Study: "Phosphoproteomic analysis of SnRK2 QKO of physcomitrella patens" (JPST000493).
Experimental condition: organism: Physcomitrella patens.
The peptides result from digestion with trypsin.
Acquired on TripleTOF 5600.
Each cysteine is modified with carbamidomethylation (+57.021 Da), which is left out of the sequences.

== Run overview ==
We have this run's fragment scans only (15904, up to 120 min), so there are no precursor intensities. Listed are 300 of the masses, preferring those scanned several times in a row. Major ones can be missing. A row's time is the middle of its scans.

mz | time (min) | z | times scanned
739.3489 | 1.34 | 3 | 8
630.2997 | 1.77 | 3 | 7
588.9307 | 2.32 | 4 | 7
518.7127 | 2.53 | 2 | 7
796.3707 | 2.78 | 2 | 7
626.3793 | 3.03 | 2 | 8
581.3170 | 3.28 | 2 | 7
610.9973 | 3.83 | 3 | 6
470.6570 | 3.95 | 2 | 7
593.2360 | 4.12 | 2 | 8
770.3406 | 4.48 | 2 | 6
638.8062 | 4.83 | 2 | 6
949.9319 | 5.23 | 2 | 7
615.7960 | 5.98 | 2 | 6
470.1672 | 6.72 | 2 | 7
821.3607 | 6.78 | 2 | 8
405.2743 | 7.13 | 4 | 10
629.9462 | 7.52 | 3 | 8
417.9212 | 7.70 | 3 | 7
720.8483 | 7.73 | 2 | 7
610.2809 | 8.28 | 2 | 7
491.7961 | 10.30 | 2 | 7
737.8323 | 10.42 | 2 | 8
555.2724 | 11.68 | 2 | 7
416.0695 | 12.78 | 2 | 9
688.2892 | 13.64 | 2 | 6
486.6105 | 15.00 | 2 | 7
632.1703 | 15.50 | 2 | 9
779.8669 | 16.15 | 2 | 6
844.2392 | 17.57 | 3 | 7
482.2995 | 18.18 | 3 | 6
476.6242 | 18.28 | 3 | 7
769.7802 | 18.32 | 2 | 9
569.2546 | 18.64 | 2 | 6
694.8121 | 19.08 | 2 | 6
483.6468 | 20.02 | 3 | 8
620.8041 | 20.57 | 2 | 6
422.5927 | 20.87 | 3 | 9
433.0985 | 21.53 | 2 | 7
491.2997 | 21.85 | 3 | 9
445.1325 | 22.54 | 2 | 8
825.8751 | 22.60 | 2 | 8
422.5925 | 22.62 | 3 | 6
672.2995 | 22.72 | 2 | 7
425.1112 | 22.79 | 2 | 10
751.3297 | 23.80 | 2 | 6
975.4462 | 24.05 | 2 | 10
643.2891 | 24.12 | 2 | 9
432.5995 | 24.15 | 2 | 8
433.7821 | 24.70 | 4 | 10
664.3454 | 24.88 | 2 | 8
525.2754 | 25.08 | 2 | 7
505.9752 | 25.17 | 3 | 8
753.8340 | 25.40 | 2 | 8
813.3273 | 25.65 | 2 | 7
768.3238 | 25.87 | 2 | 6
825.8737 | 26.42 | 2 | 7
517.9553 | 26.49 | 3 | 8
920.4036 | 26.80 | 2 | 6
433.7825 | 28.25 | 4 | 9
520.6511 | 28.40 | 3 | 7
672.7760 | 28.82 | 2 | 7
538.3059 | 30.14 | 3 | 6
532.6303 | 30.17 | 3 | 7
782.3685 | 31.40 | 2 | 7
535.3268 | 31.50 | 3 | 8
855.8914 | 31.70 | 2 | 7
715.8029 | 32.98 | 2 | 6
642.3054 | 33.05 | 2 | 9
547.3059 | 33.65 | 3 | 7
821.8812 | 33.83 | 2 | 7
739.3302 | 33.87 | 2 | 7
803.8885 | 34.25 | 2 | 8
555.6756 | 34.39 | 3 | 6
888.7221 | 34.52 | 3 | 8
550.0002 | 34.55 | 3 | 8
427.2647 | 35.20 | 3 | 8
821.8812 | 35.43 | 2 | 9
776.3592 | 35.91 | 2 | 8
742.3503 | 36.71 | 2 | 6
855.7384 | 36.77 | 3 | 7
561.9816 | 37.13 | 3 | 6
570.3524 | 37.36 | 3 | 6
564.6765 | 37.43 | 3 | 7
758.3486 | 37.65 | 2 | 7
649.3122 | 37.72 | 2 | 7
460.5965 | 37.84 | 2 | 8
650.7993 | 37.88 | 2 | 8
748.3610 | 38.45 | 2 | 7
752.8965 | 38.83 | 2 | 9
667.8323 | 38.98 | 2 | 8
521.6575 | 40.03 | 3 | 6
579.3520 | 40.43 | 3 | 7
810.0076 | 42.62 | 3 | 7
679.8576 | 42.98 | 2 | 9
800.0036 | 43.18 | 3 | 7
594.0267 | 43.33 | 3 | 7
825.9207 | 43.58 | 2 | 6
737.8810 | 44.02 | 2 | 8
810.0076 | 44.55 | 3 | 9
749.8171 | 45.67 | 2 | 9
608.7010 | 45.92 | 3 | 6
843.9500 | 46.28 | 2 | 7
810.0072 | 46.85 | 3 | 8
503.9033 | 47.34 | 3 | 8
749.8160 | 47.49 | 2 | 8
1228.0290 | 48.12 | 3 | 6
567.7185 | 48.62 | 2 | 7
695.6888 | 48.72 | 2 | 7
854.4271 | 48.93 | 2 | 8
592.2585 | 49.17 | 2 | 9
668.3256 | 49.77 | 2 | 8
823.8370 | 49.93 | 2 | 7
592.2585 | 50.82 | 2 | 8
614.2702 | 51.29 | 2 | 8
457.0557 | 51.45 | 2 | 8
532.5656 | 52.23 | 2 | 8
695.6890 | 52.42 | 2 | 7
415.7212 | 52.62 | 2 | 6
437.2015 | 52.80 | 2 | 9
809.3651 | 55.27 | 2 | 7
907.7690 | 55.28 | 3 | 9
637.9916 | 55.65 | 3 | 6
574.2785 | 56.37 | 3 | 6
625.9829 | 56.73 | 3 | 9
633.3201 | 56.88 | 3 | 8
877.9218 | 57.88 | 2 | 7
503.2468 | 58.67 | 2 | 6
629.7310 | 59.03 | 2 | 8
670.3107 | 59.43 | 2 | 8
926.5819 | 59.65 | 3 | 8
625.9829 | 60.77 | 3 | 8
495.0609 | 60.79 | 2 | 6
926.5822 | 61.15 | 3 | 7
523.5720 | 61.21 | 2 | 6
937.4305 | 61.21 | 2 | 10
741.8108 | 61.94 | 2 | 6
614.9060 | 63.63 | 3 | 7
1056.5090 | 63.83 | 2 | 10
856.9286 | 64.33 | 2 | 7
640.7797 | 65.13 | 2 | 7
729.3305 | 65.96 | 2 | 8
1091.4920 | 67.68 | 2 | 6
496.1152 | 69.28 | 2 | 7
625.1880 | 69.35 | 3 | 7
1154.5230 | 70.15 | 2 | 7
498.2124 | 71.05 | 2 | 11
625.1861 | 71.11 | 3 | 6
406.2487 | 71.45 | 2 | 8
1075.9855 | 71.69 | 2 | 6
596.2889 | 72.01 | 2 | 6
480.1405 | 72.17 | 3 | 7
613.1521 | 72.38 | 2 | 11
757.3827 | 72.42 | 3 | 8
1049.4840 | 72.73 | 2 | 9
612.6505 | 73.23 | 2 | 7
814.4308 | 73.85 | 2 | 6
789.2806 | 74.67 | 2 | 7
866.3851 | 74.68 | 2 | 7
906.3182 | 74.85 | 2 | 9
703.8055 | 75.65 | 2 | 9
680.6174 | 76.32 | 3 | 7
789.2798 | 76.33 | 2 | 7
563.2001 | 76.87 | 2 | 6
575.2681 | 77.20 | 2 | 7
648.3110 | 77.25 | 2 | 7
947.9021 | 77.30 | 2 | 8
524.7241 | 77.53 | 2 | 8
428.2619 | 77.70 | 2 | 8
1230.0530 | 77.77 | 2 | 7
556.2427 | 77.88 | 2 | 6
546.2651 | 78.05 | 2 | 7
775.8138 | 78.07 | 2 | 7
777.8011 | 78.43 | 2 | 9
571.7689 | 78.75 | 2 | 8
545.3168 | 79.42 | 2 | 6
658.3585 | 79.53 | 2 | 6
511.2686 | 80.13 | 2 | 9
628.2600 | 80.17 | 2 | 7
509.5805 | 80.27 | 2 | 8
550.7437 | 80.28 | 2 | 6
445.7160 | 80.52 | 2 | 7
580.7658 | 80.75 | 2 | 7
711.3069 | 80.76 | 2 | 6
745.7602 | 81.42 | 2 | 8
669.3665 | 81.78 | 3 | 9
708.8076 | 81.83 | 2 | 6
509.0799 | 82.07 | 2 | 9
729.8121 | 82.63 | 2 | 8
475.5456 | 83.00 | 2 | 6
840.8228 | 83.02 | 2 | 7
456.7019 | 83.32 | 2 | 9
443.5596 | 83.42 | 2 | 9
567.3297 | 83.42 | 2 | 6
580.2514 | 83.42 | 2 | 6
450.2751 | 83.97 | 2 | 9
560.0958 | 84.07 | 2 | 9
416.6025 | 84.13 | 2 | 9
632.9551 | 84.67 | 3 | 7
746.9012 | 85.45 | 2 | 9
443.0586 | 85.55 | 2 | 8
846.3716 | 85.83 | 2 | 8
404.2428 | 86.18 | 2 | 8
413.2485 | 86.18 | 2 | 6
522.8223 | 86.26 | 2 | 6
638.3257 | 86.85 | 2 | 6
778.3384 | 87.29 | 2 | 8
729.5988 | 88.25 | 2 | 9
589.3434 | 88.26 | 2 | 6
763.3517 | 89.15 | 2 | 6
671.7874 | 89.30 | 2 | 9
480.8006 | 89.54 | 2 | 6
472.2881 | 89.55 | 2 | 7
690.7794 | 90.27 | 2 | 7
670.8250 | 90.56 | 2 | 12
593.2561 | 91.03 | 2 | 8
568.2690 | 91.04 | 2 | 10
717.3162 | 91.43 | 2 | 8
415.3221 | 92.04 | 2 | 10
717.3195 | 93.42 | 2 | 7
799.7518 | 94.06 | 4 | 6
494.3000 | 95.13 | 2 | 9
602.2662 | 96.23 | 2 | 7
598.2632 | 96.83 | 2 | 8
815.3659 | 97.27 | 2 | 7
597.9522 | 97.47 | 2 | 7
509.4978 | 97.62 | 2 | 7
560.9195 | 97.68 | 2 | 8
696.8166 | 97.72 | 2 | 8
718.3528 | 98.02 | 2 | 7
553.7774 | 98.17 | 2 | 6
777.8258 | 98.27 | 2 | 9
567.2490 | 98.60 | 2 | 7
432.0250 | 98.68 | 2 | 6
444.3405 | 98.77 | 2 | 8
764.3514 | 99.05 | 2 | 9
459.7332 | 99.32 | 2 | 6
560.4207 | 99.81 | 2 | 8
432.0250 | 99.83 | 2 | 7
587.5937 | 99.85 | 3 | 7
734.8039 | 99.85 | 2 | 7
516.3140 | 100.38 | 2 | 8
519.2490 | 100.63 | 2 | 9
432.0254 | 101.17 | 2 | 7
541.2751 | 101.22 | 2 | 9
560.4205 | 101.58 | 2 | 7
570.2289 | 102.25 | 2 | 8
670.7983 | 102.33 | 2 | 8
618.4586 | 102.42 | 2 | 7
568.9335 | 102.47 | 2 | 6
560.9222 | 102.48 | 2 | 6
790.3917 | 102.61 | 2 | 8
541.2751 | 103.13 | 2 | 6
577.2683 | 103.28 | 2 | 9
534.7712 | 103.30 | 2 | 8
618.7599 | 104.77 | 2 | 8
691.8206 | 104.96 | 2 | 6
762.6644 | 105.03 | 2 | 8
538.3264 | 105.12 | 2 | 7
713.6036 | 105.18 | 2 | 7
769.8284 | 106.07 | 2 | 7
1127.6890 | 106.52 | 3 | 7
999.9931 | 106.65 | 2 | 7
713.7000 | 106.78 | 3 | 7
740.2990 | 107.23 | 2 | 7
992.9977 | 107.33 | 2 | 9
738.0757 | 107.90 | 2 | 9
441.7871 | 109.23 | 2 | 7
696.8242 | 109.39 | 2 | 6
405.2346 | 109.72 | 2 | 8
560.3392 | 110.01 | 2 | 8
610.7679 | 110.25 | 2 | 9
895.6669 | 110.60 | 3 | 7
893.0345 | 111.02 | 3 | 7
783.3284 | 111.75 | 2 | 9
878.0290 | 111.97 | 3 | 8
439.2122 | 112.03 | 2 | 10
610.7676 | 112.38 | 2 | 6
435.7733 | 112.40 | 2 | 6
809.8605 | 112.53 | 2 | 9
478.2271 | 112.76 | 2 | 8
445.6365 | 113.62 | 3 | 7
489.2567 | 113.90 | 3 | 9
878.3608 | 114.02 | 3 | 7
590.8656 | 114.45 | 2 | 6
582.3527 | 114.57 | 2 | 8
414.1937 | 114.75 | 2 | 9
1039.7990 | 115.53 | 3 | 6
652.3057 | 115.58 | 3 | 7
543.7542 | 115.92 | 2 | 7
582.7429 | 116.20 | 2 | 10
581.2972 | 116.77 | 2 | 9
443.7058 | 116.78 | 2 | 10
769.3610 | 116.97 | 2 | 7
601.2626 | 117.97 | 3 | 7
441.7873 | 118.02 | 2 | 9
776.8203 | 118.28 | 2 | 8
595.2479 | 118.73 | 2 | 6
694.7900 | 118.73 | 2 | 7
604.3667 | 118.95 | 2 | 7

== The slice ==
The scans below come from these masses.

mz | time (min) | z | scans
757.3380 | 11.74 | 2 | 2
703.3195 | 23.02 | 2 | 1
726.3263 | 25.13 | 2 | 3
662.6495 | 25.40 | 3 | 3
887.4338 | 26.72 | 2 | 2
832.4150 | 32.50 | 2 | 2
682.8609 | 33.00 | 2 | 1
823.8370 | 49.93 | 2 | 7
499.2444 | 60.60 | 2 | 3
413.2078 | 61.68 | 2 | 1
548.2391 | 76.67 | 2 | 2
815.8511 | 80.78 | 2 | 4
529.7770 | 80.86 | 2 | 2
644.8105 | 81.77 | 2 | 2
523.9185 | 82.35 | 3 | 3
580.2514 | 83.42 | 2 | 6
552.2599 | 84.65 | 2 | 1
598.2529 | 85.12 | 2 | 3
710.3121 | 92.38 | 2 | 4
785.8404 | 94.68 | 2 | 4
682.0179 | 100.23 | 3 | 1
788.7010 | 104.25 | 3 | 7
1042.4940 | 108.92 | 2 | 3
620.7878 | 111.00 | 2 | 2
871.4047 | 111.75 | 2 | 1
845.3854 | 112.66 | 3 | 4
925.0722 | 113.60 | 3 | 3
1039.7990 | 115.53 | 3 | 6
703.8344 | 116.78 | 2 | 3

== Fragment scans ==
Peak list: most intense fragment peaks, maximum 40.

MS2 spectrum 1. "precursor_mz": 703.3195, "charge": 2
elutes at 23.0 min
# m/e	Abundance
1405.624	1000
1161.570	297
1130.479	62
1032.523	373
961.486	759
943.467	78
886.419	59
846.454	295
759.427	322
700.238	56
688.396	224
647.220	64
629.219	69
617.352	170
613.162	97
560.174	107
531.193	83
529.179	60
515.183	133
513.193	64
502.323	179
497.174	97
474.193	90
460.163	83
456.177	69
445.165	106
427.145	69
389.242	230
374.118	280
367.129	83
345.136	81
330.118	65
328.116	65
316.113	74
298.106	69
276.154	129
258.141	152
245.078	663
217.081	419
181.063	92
Assigned peaks:
217.081: a2
245.078: b2
258.141: y2-H2O
276.154: y2
298.106: EAD-H2O internal
316.113: EAD internal
374.118: b3
389.242: y3
427.145: b4-H2O
445.165: b4
502.323: y4
560.174: b5
617.352: y5
647.220: b6
688.396: y6
700.238: b7-H2O
759.427: y7
846.454: y8
943.467: y9-H2O
961.486: y9
1032.523: y10
1130.479: b11
1161.570: y11
Assignment: DEEADSAADLLEK
Chance of being right: 99%

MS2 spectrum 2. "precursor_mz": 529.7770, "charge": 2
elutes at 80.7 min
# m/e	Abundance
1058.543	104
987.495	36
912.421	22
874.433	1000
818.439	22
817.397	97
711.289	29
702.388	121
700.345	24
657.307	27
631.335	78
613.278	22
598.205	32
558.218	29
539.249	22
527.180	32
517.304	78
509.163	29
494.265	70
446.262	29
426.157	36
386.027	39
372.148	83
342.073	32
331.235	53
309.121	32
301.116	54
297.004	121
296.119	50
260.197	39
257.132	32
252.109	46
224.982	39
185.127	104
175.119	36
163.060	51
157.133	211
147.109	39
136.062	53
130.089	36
Assigned peaks:
157.133: a2
185.127: b2
260.197: y2
301.116: DAN internal
331.235: y3
446.262: y4
494.265: y10++
517.304: y5
631.335: y6
702.388: y7
711.289: b8-NH3
817.397: y8
874.433: y9
987.495: y10
Assignment: ALGDANADAIK
Chance of being right: 99%

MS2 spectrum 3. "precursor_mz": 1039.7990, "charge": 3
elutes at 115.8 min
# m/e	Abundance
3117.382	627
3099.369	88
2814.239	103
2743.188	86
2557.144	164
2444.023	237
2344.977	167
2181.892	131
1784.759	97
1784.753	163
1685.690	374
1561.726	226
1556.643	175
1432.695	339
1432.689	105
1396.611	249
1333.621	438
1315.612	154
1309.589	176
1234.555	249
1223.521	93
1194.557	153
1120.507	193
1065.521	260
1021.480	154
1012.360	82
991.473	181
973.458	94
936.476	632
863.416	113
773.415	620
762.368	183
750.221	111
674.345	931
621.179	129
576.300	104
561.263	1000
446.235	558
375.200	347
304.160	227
Assigned peaks:
304.160: y2
375.200: y3
446.235: y4
561.263: y5
576.300: b5
674.345: y6
762.368: b7
773.415: y7
863.416: b8
936.476: y8
973.458: b10-H2O
991.473: b10
1065.521: y9
1120.507: b11
1194.557: y10
1234.555: b12
1309.589: y11
1315.612: b13-H2O
1333.621: b13
1396.611: y12
1432.695: b14
1556.643: y13
1561.726: b15
1685.690: y14
1784.759: y15
2181.892: b20
2344.977: b21
2444.023: b22
2557.144: b23
2743.188: b25
2814.239: b26
3117.382: precursor
Assignment: VTFLDGETGAENVVECSDEEYVLDAAER
Chance of being right: 99%

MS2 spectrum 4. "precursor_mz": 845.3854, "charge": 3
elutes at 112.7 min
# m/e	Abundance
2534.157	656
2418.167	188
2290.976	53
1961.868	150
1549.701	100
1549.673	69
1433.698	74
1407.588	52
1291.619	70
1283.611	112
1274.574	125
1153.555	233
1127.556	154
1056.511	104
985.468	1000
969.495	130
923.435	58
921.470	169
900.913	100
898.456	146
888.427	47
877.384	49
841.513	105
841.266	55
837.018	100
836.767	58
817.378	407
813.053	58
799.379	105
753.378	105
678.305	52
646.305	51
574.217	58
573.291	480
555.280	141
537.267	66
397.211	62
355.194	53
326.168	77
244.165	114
Assigned peaks:
244.165: y2
355.194: y3-H2O
397.211: PEVA internal
555.280: b5-H2O
573.291: b5
574.217: PM[+15.9949]AEE internal
753.378: y7-CH4SO
799.379: b7
817.378: y7
888.427: y8
898.456: b8
921.470: y9-CH4SO
969.495: b9
985.468: y9
1056.511: b10
1127.556: b11
1153.555: y11
1283.611: b13-H3PO4
1407.588: y13
1549.673: b15
1961.868: b19
2290.976: b22
Assignment: KEESVPEVASASS[+79.9663]PAPAPM[+15.9949]AEEPK
Chance of being right: 80%
Could also be: KEESVPEVASAS[+79.9663]SPAPAPM[+15.9949]AEEPK [20%]
Localization is not certain.

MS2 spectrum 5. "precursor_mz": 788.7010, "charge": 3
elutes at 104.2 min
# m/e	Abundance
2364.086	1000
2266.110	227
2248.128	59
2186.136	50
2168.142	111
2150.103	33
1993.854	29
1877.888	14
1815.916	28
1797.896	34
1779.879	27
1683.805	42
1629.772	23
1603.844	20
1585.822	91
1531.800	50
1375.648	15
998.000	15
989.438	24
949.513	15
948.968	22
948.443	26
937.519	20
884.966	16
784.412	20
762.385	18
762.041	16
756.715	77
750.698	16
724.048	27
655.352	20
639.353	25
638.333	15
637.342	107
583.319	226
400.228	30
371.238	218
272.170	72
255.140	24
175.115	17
Assigned peaks:
255.140: y2-NH3
272.170: y2
371.238: y3
400.228: b4
583.319: y5
637.342: b7-H3PO4
948.443: b19-H3PO4++
989.438: y8
1375.648: b14
1531.800: y15-H3PO4
1629.772: y15
1683.805: b17-H3PO4
1993.854: b19
2364.086: precursor
Assignment: VGSRPGT[+79.9663]PGGVSSRPQT[+79.9663]PDVPR
Chance of being right: 50%
Could also be: VGSRPGTPGGVS[+79.9663]SRPQT[+79.9663]PDVPR [20%]; VGSRPGTPGGVSS[+79.9663]RPQT[+79.9663]PDVPR [15%]; something unlisted [15%]
Localization is not certain.

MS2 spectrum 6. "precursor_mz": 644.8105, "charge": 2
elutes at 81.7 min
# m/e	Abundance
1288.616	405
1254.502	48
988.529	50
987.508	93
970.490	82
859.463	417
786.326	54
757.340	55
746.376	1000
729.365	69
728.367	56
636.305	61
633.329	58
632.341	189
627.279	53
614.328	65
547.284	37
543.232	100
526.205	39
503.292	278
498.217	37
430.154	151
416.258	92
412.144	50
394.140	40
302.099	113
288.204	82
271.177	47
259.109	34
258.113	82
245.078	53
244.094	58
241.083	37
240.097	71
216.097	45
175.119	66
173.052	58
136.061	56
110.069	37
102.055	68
Assigned peaks:
102.055: immonium E
175.119: y1
216.097: SQ internal
244.094: NE internal
245.078: DE internal
271.177: y2-NH3
288.204: y2
302.099: b3
412.144: b4-H2O
416.258: y3
430.154: b4
503.292: y4
526.205: b5-NH3
543.232: b5
614.328: y5-H2O
632.341: y5
636.305: precursor-NH3++
728.367: y6-H2O
729.365: y6-NH3
746.376: y6
786.326: b7
859.463: y7
970.490: y8-NH3
987.508: y8
1288.616: precursor
Assignment: GDEQINESQIR
Chance of being right: 99%

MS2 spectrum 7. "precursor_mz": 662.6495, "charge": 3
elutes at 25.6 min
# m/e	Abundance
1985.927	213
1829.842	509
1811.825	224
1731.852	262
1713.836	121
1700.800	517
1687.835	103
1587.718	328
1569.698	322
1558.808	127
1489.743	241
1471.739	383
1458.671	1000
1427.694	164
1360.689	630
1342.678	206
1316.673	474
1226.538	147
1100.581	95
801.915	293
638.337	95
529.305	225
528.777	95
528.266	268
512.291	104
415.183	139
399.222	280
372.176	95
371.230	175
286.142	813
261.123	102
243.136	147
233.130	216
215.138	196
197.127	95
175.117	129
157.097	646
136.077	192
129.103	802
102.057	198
Assigned peaks:
129.103: a2
136.077: immonium Y
157.097: b2
175.117: y1
215.138: EI-CO internal
233.130: PY-CO internal
243.136: EI internal
261.123: PY internal
286.142: b3
371.230: a4
372.176: EIE internal
399.222: b4
512.291: y4-NH3
528.266: b5
801.915: y14-H3PO4++
1100.581: y10-H3PO4
1360.689: y12-H3PO4
1458.671: y12
1489.743: y13-H3PO4
1569.698: y13-H2O
1587.718: y13
1700.800: y14
1713.836: b16-H3PO4
1731.852: y15-H3PO4
1811.825: b16
1829.842: y15
1985.927: precursor
Assignment: GVEIEPYSSLNTS[+79.9663]PTRR
Chance of being right: 60%
Could also be: GVEIEPYSS[+79.9663]LNTSPTRR [10%]; GVEIEPYS[+79.9663]SLNTSPTRR [10%]; GVEIEPYSSLNT[+79.9663]SPTRR [5%]
Localization is not certain.

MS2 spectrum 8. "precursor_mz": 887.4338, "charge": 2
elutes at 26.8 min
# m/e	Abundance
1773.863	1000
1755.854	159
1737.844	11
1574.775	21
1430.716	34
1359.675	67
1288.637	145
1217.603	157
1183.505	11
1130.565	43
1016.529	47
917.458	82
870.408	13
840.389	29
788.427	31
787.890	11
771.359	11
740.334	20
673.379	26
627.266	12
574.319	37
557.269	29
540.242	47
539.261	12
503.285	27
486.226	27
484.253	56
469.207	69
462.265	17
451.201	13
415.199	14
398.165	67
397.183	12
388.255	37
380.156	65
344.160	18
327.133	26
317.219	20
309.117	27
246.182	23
Assigned peaks:
246.182: y2
317.219: y3
327.133: b4-NH3
344.160: b4
388.255: y4
397.183: b5-H2O
398.165: b5-NH3
415.199: b5
469.207: b6-NH3
486.226: b6
503.285: y5
539.261: b7-H2O
540.242: b7-NH3
557.269: b7
574.319: y6
627.266: b8-NH3
673.379: y7
740.334: b9-H2O
787.890: y17++
788.427: y8
840.389: b10-NH3
917.458: y9
1016.529: y10
1130.565: y11
1217.603: y12
1288.637: y13
1359.675: y14
1430.716: y15
1574.775: y17
1773.863: precursor
Assignment: QAGSAAASNVEDVADAAVK
Chance of being right: 99%

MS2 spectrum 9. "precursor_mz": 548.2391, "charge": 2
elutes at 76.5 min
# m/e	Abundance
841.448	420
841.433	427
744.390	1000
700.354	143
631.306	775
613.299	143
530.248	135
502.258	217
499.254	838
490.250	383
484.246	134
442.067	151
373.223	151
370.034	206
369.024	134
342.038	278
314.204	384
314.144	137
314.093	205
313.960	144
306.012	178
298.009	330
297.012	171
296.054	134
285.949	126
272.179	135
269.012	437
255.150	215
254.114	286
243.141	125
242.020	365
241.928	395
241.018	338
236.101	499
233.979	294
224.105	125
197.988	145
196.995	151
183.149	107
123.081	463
Assigned peaks:
254.114: b3-H3PO4
255.150: y2-NH3
373.223: y3
484.246: y4-H2O
499.254: precursor-H3PO4++
502.258: y4
613.299: y5-H2O
631.306: y5
744.390: y6
841.448: y7
Assignment: SS[+79.9663]PIEETPR
Chance of being right: 80%
Could also be: S[+79.9663]SPIEETPR [15%]
Localization is not certain.

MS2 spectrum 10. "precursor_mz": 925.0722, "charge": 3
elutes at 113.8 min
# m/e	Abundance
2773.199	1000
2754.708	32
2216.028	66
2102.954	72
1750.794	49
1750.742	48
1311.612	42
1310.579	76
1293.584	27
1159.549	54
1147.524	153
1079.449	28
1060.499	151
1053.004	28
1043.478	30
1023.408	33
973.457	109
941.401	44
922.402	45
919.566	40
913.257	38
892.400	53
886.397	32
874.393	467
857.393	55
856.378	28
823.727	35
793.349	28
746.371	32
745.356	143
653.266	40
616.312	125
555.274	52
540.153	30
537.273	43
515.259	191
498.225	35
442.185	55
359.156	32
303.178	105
Assigned peaks:
303.178: y3
359.156: b4-H3PO4
498.225: y5-NH3
515.259: y5
616.312: y6
653.266: b6-H2O
745.356: y7
856.378: y8-H2O
874.393: y8
892.400: precursor-H3PO4+++
941.401: b17-H2O++
973.457: y9
1023.408: b9
1043.478: y10-NH3
1060.499: y10
1079.449: b19++
1147.524: y11
1293.584: y12-NH3
1310.579: y12
1750.794: y16
2102.954: y19
2216.028: y20
2773.199: precursor
Assignment: TSS[+79.9663]TTLSQHPQSQYSSVEETPDGAR
Chance of being right: 30%
Could also be: TS[+79.9663]STTLSQHPQSQYSSVEETPDGAR [30%]; T[+79.9663]SSTTLSQHPQSQYSSVEETPDGAR [15%]; TSST[+79.9663]TLSQHPQSQYSSVEETPDGAR [15%]
Localization is not certain.

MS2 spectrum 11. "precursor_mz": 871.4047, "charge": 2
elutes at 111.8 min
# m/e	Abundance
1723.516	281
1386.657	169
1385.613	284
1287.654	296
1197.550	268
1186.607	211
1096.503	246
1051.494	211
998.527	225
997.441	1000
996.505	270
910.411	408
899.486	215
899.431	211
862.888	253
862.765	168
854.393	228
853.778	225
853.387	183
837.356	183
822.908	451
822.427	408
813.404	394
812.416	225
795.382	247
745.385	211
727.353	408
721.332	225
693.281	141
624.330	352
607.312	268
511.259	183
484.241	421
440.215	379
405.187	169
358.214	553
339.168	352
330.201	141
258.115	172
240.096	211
Assigned peaks:
240.096: b2-H2O
258.115: b2
339.168: b3-H2O
358.214: y4
440.215: b4-H2O
727.353: b7-H2O
745.385: b7
812.416: y9-H3PO4
822.427: precursor-H3PO4++
862.888: precursor-NH3++
910.411: y9
997.441: y10
998.527: y11-H3PO4
1096.503: y11
1186.607: y13-H3PO4
1197.550: y12
1287.654: y14-H3PO4
1385.613: y14
Assignment: EQVTSTVSSLQGS[+79.9663]PGGK
Chance of being right: 85%
Could also be: something unlisted [15%]

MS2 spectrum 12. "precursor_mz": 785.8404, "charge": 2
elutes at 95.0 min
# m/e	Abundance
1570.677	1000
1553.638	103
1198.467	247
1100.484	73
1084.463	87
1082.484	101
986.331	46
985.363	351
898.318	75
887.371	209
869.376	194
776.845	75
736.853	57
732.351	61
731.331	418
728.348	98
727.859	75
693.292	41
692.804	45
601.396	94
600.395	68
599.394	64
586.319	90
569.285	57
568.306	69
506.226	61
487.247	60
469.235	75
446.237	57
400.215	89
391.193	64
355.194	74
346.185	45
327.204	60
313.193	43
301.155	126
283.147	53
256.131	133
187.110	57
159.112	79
Assigned peaks:
159.112: a2
187.110: b2
256.131: b3-H2O
355.194: b4-H2O
391.193: y3
469.235: b5-H2O
487.247: b5
506.226: y4
568.306: b6-H2O
569.285: b6-NH3
586.319: b6
692.804: y13++
731.331: y7
736.853: precursor-H3PO4++
776.845: precursor-H2O++
887.371: y9-H3PO4
898.318: y8
985.363: y9
1100.484: y11-H3PO4
1198.467: y11
1570.677: precursor
Assignment: SVSVNVSS[+79.9663]PGADSER
Chance of being right: 95%
Could also be: SVSVNVS[+79.9663]SPGADSER [5%]
Localization is not certain.

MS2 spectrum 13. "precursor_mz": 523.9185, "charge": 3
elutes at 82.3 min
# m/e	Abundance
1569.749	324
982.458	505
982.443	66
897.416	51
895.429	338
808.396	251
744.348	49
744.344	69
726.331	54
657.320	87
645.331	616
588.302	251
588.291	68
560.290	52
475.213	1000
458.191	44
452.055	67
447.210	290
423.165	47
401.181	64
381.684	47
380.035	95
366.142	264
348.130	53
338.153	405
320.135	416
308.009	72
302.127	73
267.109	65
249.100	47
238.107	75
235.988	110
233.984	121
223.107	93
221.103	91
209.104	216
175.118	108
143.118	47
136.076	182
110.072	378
Assigned peaks:
110.072: immonium H
136.076: immonium Y
175.118: y1
209.104: b2
238.107: b4++
249.100: EH-H2O internal
267.109: EH internal
320.135: b3-H2O
381.684: b7++
401.181: y3-NH3
447.210: a4
475.213: b4
588.291: b5
588.302: y5
645.331: y6
657.320: b6-H2O
744.344: b7-H2O
808.396: y7
895.429: y8
982.443: b9
982.458: y9
1569.749: precursor
Assignment: HAEHISSYGLGNER
Chance of being right: 99%

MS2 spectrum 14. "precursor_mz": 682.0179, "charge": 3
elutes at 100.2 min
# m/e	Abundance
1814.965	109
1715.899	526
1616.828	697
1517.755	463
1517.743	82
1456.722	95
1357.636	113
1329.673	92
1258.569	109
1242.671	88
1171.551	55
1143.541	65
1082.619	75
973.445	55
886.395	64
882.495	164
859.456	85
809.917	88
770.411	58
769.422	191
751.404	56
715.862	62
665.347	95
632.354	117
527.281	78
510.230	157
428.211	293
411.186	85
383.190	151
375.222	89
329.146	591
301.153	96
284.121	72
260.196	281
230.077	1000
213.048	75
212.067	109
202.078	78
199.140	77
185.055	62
Assigned peaks:
212.067: b2-H2O
213.048: b2-NH3
230.077: b2
260.196: y2
301.153: a3
329.146: b3
375.222: y3
411.186: b4-NH3
428.211: b4
527.281: b5
632.354: y6
665.347: y12++
715.862: y13++
751.404: y7-H2O
769.422: y7
882.495: y8
1082.619: y10
1242.671: y11
1329.673: y12
1517.755: y14
1616.828: y15
1715.899: y16
1814.965: y17
Assignment: DNVVVSTSCSLLHSAVDLK
Chance of being right: 99%

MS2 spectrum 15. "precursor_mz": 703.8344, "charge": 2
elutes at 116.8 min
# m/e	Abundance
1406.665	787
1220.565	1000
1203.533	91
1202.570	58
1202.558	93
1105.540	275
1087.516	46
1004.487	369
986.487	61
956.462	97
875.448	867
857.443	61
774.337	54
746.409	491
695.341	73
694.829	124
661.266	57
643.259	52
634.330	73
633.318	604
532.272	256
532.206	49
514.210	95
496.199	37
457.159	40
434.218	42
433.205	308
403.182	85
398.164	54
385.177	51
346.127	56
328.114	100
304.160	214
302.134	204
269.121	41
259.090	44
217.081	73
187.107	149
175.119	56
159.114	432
Assigned peaks:
159.114: a2
175.119: y1
187.107: b2
217.081: DT internal
259.090: EE internal
302.134: b3
304.160: y2
328.114: DTE-H2O internal
346.127: DTE internal
403.182: b4
433.205: y3
514.210: b5-H2O
532.272: y4
633.318: y5
643.259: b6-H2O
661.266: b6
694.829: precursor-H2O++
746.409: y6
857.443: y7-H2O
875.448: y7
956.462: b9-H2O
986.487: y8-H2O
1004.487: y8
1087.516: y9-H2O
1105.540: y9
1202.558: y10-H2O
1203.533: y10-NH3
1220.565: y10
1406.665: precursor
Assignment: SVDTEELTVEER
Chance of being right: 99%

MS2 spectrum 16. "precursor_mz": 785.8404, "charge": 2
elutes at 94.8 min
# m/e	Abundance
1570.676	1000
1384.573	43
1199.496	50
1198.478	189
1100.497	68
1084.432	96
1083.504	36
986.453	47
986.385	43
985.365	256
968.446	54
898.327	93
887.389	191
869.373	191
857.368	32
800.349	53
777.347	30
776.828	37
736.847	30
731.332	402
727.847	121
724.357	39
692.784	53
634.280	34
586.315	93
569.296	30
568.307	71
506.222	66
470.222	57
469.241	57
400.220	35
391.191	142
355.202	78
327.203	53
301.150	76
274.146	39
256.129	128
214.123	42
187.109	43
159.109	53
The same precursor as scan 12 and at about the same time. The peaks in common include that scan's b2, b6, y3, y4, y7, y8, y9 and y11.
Assigned peaks:
187.109: b2
256.129: b3-H2O
301.150: SVN internal
355.202: b4-H2O
391.191: y3
400.220: VSVN internal
469.241: b5-H2O
470.222: b5-NH3
506.222: y4
568.307: b6-H2O
569.296: b6-NH3
586.315: b6
634.280: y6
692.784: y13++
731.332: y7
736.847: precursor-H3PO4++
776.828: precursor-H2O++
800.349: y8-H3PO4
887.389: y9-H3PO4
898.327: y8
985.365: y9
986.453: y10-H3PO4
1084.432: y10
1100.497: y11-H3PO4
1198.478: y11
1384.573: y13
1570.676: precursor
Assignment: SVSVNVSS[+79.9663]PGADSER
Chance of being right: 99%

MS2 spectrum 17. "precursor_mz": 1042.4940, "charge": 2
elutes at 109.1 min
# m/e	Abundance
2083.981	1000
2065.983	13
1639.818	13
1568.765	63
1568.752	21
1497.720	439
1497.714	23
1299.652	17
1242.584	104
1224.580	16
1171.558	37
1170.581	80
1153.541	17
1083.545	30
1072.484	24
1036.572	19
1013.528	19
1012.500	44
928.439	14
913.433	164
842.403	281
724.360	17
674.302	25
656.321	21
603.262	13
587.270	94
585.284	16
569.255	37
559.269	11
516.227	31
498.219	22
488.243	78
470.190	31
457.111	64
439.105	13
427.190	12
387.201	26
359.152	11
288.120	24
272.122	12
Assigned peaks:
272.122: EAA internal
288.120: SEA internal
387.201: y3
427.190: b4-H2O
488.243: y4
498.219: b5-H2O
516.227: b5
559.269: a6
569.255: b6-H2O
587.270: b6
603.262: y5
674.302: y6
842.403: y8
913.433: y9
928.439: y19++
1012.500: y10
1072.484: b11
1083.545: y11
1153.541: b12-H2O
1170.581: y12
1171.558: b12
1224.580: b13-H2O
1242.584: b13
1497.720: y15
1568.752: y16
1639.818: y17
2083.981: precursor
Assignment: EVSEAAPTESAVAPAADTPDR
Chance of being right: 99%

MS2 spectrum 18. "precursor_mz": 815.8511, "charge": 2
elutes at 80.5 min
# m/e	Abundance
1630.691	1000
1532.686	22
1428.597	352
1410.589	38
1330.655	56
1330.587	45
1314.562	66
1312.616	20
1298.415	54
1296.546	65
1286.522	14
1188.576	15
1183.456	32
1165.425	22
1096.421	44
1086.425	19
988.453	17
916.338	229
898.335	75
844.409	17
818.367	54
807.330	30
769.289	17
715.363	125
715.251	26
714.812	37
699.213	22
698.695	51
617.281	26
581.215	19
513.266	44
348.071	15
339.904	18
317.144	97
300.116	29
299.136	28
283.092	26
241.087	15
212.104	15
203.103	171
Assigned peaks:
203.103: y2
212.104: NP internal
299.136: y3-H2O
300.116: y3-NH3
317.144: y3
513.266: PTSLN internal
714.812: b13++
715.363: y7
769.289: b7-H2O
807.330: precursor-NH3++
818.367: b8-H3PO4
844.409: y8
898.335: b8-H2O
916.338: b8
1096.421: b10-H2O
1183.456: b11-H2O
1286.522: y12
1296.546: b12-H2O
1314.562: b12
1410.589: b13-H2O
1428.597: b13
1630.691: precursor
Assignment: TRSSSS[+79.9663]TEPTSLNPS
Chance of being right: 25%
Could also be: TRSSS[+79.9663]STEPTSLNPS [20%]; TRSS[+79.9663]SSTEPTSLNPS [20%]; TRS[+79.9663]SSSTEPTSLNPS [20%]; something unlisted [15%]
Localization is not certain.

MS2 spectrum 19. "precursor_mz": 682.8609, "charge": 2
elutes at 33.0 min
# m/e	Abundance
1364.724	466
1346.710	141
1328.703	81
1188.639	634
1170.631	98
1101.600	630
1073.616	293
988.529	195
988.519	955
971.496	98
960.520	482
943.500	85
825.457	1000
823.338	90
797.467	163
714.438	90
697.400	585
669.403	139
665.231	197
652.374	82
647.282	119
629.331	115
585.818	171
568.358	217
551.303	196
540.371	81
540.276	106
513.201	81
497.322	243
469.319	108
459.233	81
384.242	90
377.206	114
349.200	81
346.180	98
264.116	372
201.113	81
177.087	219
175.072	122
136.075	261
Assigned peaks:
136.075: immonium Y
175.072: SS internal
177.087: y2
264.116: y3
349.200: b6++
377.206: y4
384.242: b3
497.322: b4
540.276: y5
551.303: b9++
568.358: b5
585.818: b10-H2O++
629.331: b11-H2O++
669.403: a6
697.400: b6
797.467: a7
825.457: b7
971.496: b8-NH3
988.519: b8
1073.616: a9
1101.600: b9
1170.631: b10-H2O
1188.639: b10
1364.724: precursor
Assignment: RVQLAEQYLSSA
Chance of being right: 99%

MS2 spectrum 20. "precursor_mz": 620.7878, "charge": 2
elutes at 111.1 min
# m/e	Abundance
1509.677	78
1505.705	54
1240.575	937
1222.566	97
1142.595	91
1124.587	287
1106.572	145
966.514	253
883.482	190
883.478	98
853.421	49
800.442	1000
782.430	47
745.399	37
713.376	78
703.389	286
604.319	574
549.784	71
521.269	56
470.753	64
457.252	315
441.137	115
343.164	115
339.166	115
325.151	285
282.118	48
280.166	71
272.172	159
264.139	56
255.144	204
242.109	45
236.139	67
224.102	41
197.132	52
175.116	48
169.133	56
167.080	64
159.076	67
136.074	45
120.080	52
Assigned peaks:
120.080: immonium F
159.076: b2
175.116: y1
242.109: b3-H2O
255.144: y2-NH3
272.172: y2
343.164: b4-H3PO4
441.137: b4
457.252: y4
604.319: y5
703.389: y6
800.442: y7
883.478: y8-H3PO4
1240.575: precursor
Assignment: TGTT[+79.9663]PVFGQPR
Chance of being right: 80%
Could also be: TGT[+79.9663]TPVFGQPR [15%]
Localization is not certain.

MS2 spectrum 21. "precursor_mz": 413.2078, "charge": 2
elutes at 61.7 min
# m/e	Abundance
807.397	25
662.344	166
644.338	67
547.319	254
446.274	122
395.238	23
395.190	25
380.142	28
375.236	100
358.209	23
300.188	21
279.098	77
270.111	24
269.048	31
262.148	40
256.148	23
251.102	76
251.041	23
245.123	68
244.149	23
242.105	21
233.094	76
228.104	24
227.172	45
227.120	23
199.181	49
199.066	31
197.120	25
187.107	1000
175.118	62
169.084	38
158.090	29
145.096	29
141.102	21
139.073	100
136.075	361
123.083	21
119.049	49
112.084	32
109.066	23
Assigned peaks:
136.075: immonium Y
158.090: y1-NH3
175.118: y1
245.123: y2-NH3
251.102: a2
262.148: y2
279.098: b2
358.209: y3-NH3
375.236: y3
380.142: b3
446.274: y4
547.319: y5
644.338: y6-H2O
662.344: y6
Assignment: YDTALSR
Chance of being right: 99%

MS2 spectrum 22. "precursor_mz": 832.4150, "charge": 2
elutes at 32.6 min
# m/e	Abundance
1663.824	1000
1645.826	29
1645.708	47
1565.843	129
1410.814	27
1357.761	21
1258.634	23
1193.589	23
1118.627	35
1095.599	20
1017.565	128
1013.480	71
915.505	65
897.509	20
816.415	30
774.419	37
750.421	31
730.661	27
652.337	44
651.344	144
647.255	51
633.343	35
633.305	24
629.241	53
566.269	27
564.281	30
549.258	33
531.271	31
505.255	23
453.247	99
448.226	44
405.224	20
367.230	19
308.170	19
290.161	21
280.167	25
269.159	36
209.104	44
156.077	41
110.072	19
Assigned peaks:
110.072: immonium H
156.077: y1
209.104: b2
269.159: y2
290.161: b3-H2O
308.170: b3
448.226: b5-H3PO4
453.247: y4
629.241: b6-H2O
633.343: y6-H2O
647.255: b6
651.344: y6
750.421: y7
915.505: b10-H3PO4
1013.480: b10
1017.565: y10
1118.627: y11
1193.589: b12-H2O
1357.761: y14-H3PO4
1663.824: precursor
Assignment: HAVS[+79.9663]ATPGLVPTPSLH
Chance of being right: 95%

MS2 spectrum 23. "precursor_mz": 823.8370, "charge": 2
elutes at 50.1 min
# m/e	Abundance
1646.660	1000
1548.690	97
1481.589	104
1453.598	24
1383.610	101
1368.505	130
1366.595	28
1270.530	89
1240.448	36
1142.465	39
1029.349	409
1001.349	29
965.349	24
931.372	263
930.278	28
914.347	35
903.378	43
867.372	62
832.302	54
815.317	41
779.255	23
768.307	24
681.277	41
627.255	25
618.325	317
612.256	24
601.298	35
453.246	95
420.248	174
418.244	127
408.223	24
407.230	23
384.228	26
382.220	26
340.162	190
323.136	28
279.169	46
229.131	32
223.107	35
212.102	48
Assigned peaks:
212.102: PN internal
279.169: y2
340.162: PNQ internal
407.230: y3
453.246: PNQL internal
601.298: y5-NH3
618.325: y5
815.317: precursor-NH3++
832.302: b7-H3PO4
930.278: b7
931.372: b8-H3PO4
965.349: b8-CH4SO
1001.349: a8
1029.349: b8
1142.465: b10-H3PO4
1240.448: b10
1270.530: b11-H3PO4
1368.505: b11
1383.610: b12-H3PO4
1453.598: a12
1481.589: b12
1646.660: precursor
Assignment: S[+79.9663]YSNM[+15.9949]HNVPNQLF
Chance of being right: 45%
Could also be: SYS[+79.9663]NM[+15.9949]HNVPNQLF [45%]
Localization is not certain.

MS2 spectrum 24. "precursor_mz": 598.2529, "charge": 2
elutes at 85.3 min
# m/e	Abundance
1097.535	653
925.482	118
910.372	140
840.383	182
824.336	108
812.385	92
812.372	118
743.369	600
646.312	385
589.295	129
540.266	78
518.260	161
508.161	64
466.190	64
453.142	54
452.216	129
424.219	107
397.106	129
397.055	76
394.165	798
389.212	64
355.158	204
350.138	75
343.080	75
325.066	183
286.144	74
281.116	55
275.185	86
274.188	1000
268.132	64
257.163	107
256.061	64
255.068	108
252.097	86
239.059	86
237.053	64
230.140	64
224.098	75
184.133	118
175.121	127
Assigned peaks:
175.121: y1
257.163: y2-NH3
268.132: b3-H2O
274.188: y2
286.144: b3
355.158: b4-H3PO4
389.212: y3
452.216: b5-H3PO4
453.142: b4
518.260: y4
589.295: y5
646.312: y6
743.369: y7
812.385: y8-H3PO4
824.336: b9-H3PO4
910.372: y8
925.482: y9-H3PO4
Assignment: GDIS[+79.9663]PGAEDVR
Chance of being right: 99%

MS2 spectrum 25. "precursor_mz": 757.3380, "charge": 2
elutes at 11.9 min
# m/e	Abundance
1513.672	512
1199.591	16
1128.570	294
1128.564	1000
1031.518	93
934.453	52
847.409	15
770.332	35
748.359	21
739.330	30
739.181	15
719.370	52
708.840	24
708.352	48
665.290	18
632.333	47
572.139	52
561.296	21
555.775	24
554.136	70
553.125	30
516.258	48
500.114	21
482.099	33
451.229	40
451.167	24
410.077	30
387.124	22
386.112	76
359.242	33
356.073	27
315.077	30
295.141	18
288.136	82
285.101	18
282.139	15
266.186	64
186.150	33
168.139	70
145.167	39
Assigned peaks:
288.136: b3-H3PO4
315.077: b2
359.242: y3
386.112: b3
516.258: y10++
555.775: y11-H2O++
561.296: y5
632.333: y6
708.352: precursor-H3PO4++
719.370: y7
934.453: y9
1031.518: y10
1128.564: y11
1199.591: y12
1513.672: precursor
Assignment: S[+79.9663]FAPPSQSASDLAR
Chance of being right: 99%

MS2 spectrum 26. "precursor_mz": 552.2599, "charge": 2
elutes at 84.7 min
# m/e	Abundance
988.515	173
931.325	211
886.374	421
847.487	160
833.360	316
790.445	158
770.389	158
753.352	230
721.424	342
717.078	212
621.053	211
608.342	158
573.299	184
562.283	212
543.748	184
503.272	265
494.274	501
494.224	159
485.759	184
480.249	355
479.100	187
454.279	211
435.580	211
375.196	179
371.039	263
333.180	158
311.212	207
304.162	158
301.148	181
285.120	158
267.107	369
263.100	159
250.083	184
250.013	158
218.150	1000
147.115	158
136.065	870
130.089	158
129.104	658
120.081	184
Assigned peaks:
120.081: immonium F
129.104: y1-H2O
147.115: y1
218.150: y2
285.120: b3-H3PO4
333.180: y3
480.249: y4
503.272: precursor-H3PO4++
543.748: precursor-NH3++
608.342: y5
721.424: y6
790.445: y7-H3PO4
886.374: b7
Assignment: NTS[+79.9663]IKFDAK
Chance of being right: 50%
Could also be: NT[+79.9663]SIKFDAK [50%]
Localization is not certain.

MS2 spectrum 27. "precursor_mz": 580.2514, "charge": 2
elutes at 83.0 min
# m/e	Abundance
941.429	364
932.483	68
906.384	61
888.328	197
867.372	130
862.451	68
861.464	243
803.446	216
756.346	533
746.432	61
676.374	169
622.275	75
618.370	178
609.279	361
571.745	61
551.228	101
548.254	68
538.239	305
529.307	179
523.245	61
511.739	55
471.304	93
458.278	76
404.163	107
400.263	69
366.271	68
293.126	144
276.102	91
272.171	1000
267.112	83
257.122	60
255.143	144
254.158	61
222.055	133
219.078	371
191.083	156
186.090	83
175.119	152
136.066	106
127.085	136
Assigned peaks: no ion series assigned
Assignment: no confident match

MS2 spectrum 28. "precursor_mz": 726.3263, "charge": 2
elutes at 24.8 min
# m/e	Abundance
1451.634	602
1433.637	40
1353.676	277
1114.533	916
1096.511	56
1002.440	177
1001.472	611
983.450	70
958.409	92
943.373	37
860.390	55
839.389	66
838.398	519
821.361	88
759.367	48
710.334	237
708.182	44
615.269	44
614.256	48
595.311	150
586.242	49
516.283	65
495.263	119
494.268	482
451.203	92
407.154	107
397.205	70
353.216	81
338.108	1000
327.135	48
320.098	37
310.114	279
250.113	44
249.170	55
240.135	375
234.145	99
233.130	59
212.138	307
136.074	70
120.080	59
Assigned peaks:
136.074: immonium Y
234.145: y2
240.135: b3-H3PO4
310.114: a3
320.098: b3-H2O
338.108: b3
353.216: b4-H3PO4
397.205: y3
407.154: YQD internal
451.203: b4
494.268: y4
516.283: b5-H3PO4
595.311: y5
614.256: b5
710.334: y6
759.367: b7-H3PO4
821.361: y7-NH3
838.398: y7
958.409: b8
983.450: y8-H2O
1001.472: y8
1096.511: y9-H2O
1114.533: y9
Assignment: S[+79.9663]GILYQDTPYSK
Chance of being right: 99%

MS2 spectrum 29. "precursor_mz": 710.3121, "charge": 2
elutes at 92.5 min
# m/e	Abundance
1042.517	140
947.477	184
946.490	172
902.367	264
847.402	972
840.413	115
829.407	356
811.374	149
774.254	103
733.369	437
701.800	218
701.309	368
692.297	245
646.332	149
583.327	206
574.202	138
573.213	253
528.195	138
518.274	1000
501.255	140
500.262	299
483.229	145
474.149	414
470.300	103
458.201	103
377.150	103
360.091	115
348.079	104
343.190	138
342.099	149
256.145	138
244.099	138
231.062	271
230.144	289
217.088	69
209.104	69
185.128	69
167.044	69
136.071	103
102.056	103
Assigned peaks: no ion series assigned
Assignment: not identified

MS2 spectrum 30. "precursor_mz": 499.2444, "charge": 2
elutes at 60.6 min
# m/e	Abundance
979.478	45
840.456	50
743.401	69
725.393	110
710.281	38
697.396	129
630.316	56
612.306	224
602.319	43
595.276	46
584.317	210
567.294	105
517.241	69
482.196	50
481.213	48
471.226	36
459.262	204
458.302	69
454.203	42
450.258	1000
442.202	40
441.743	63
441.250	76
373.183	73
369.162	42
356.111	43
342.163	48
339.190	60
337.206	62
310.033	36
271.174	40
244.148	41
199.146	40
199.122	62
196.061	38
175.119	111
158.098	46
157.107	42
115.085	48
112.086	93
Assigned peaks:
112.086: immonium R-NH3
157.107: y1-H2O
175.119: y1
271.174: y2-NH3
369.162: y6-NH3++
373.183: b3
442.202: b4-H3PO4
450.258: precursor-H3PO4++
458.302: y4
612.306: b6-H3PO4
710.281: b6
725.393: b7-H3PO4
743.401: y7-H3PO4
Assignment: RSES[+79.9663]GLIR
Chance of being right: 85%
Could also be: something unlisted [15%]

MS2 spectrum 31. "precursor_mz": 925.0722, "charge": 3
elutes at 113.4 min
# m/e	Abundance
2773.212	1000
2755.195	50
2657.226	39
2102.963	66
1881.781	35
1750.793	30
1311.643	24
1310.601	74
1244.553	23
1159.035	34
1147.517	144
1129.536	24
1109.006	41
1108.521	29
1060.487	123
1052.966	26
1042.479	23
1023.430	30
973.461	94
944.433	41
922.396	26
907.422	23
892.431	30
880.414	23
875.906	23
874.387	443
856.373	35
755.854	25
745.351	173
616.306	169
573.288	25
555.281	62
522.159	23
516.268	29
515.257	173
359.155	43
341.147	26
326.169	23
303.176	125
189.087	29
Assigned peaks:
189.087: b2
303.176: y3
341.147: PDGA internal
359.155: b4-H3PO4
515.257: y5
573.288: b6-H3PO4
616.306: y6
745.351: y7
856.373: y8-H2O
874.387: y8
875.906: y16++
944.433: y17++
973.461: y9
1023.430: b9
1042.479: y10-H2O
1060.487: y10
1108.521: y20++
1129.536: b21-H3PO4++
1147.517: y11
1159.035: y21++
1310.601: y12
1750.793: y16
1881.781: b17-H2O
2102.963: y19
2773.212: precursor
Assignment: TSS[+79.9663]TTLSQHPQSQYSSVEETPDGAR
Chance of being right: 60%
Could also be: TSST[+79.9663]TLSQHPQSQYSSVEETPDGAR [25%]; TS[+79.9663]STTLSQHPQSQYSSVEETPDGAR [5%]
Localization is not certain.

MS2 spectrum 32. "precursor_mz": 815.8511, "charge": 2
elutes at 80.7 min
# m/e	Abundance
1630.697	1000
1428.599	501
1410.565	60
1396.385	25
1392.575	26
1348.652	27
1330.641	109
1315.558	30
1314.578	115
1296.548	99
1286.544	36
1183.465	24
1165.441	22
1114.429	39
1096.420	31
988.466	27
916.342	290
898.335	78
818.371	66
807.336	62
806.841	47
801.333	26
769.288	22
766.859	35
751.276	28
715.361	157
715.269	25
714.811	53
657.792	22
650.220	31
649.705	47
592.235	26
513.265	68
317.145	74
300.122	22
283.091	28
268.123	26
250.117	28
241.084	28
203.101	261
Assigned peaks:
203.101: y2
300.122: y3-NH3
317.145: y3
513.265: PTSLN internal
592.235: b11-H2O++
657.792: b12++
714.811: b13++
715.361: y7
766.859: precursor-H3PO4++
769.288: b7-H2O
806.841: precursor-H2O++
807.336: precursor-NH3++
818.371: b8-H3PO4
898.335: b8-H2O
916.342: b8
1096.420: b10-H2O
1114.429: b10
1183.465: b11-H2O
1296.548: b12-H2O
1314.578: b12
1330.641: b13-H3PO4
1410.565: b13-H2O
1428.599: b13
1630.697: precursor
Assignment: TRSSS[+79.9663]STEPTSLNPS
Chance of being right: 20%
Could also be: TRSS[+79.9663]SSTEPTSLNPS [20%]; TRS[+79.9663]SSSTEPTSLNPS [20%]; TRSSSS[+79.9663]TEPTSLNPS [15%]; something unlisted [25%]
Localization is not certain.

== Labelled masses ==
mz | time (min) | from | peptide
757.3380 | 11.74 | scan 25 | S[+79.9663]FAPPSQSASDLAR
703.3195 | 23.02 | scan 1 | DEEADSAADLLEK
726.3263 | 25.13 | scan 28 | S[+79.9663]GILYQDTPYSK
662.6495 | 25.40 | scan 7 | GVEIEPYSSLNTS[+79.9663]PTRR (site uncertain)
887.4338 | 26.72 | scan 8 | QAGSAAASNVEDVADAAVK
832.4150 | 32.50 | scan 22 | HAVS[+79.9663]ATPGLVPTPSLH
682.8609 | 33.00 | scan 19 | RVQLAEQYLSSA
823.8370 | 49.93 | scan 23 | S[+79.9663]YSNM[+15.9949]HNVPNQLF (site uncertain)
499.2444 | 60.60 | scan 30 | RSES[+79.9663]GLIR
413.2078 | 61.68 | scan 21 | YDTALSR
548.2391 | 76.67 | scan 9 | SS[+79.9663]PIEETPR (site uncertain)
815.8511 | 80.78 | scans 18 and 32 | TRSSSS[+79.9663]TEPTSLNPS (site uncertain)
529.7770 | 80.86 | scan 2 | ALGDANADAIK
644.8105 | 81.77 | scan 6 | GDEQINESQIR
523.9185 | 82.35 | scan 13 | HAEHISSYGLGNER
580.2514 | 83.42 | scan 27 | no label
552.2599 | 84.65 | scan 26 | NTS[+79.9663]IKFDAK (site uncertain)
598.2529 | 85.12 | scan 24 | GDIS[+79.9663]PGAEDVR
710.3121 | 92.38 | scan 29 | no label
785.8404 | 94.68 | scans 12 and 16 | SVSVNVSS[+79.9663]PGADSER
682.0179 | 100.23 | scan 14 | DNVVVSTSCSLLHSAVDLK
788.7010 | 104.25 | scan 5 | VGSRPGT[+79.9663]PGGVSSRPQT[+79.9663]PDVPR (site uncertain)
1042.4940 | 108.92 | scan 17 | EVSEAAPTESAVAPAADTPDR
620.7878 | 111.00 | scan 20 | TGTT[+79.9663]PVFGQPR (site uncertain)
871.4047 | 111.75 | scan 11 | EQVTSTVSSLQGS[+79.9663]PGGK
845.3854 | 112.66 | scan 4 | KEESVPEVASASS[+79.9663]PAPAPM[+15.9949]AEEPK (site uncertain)
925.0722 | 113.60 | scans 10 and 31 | TSS[+79.9663]TTLSQHPQSQYSSVEETPDGAR (site uncertain)
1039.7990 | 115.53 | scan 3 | VTFLDGETGAENVVECSDEEYVLDAAER
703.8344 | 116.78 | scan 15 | SVDTEELTVEER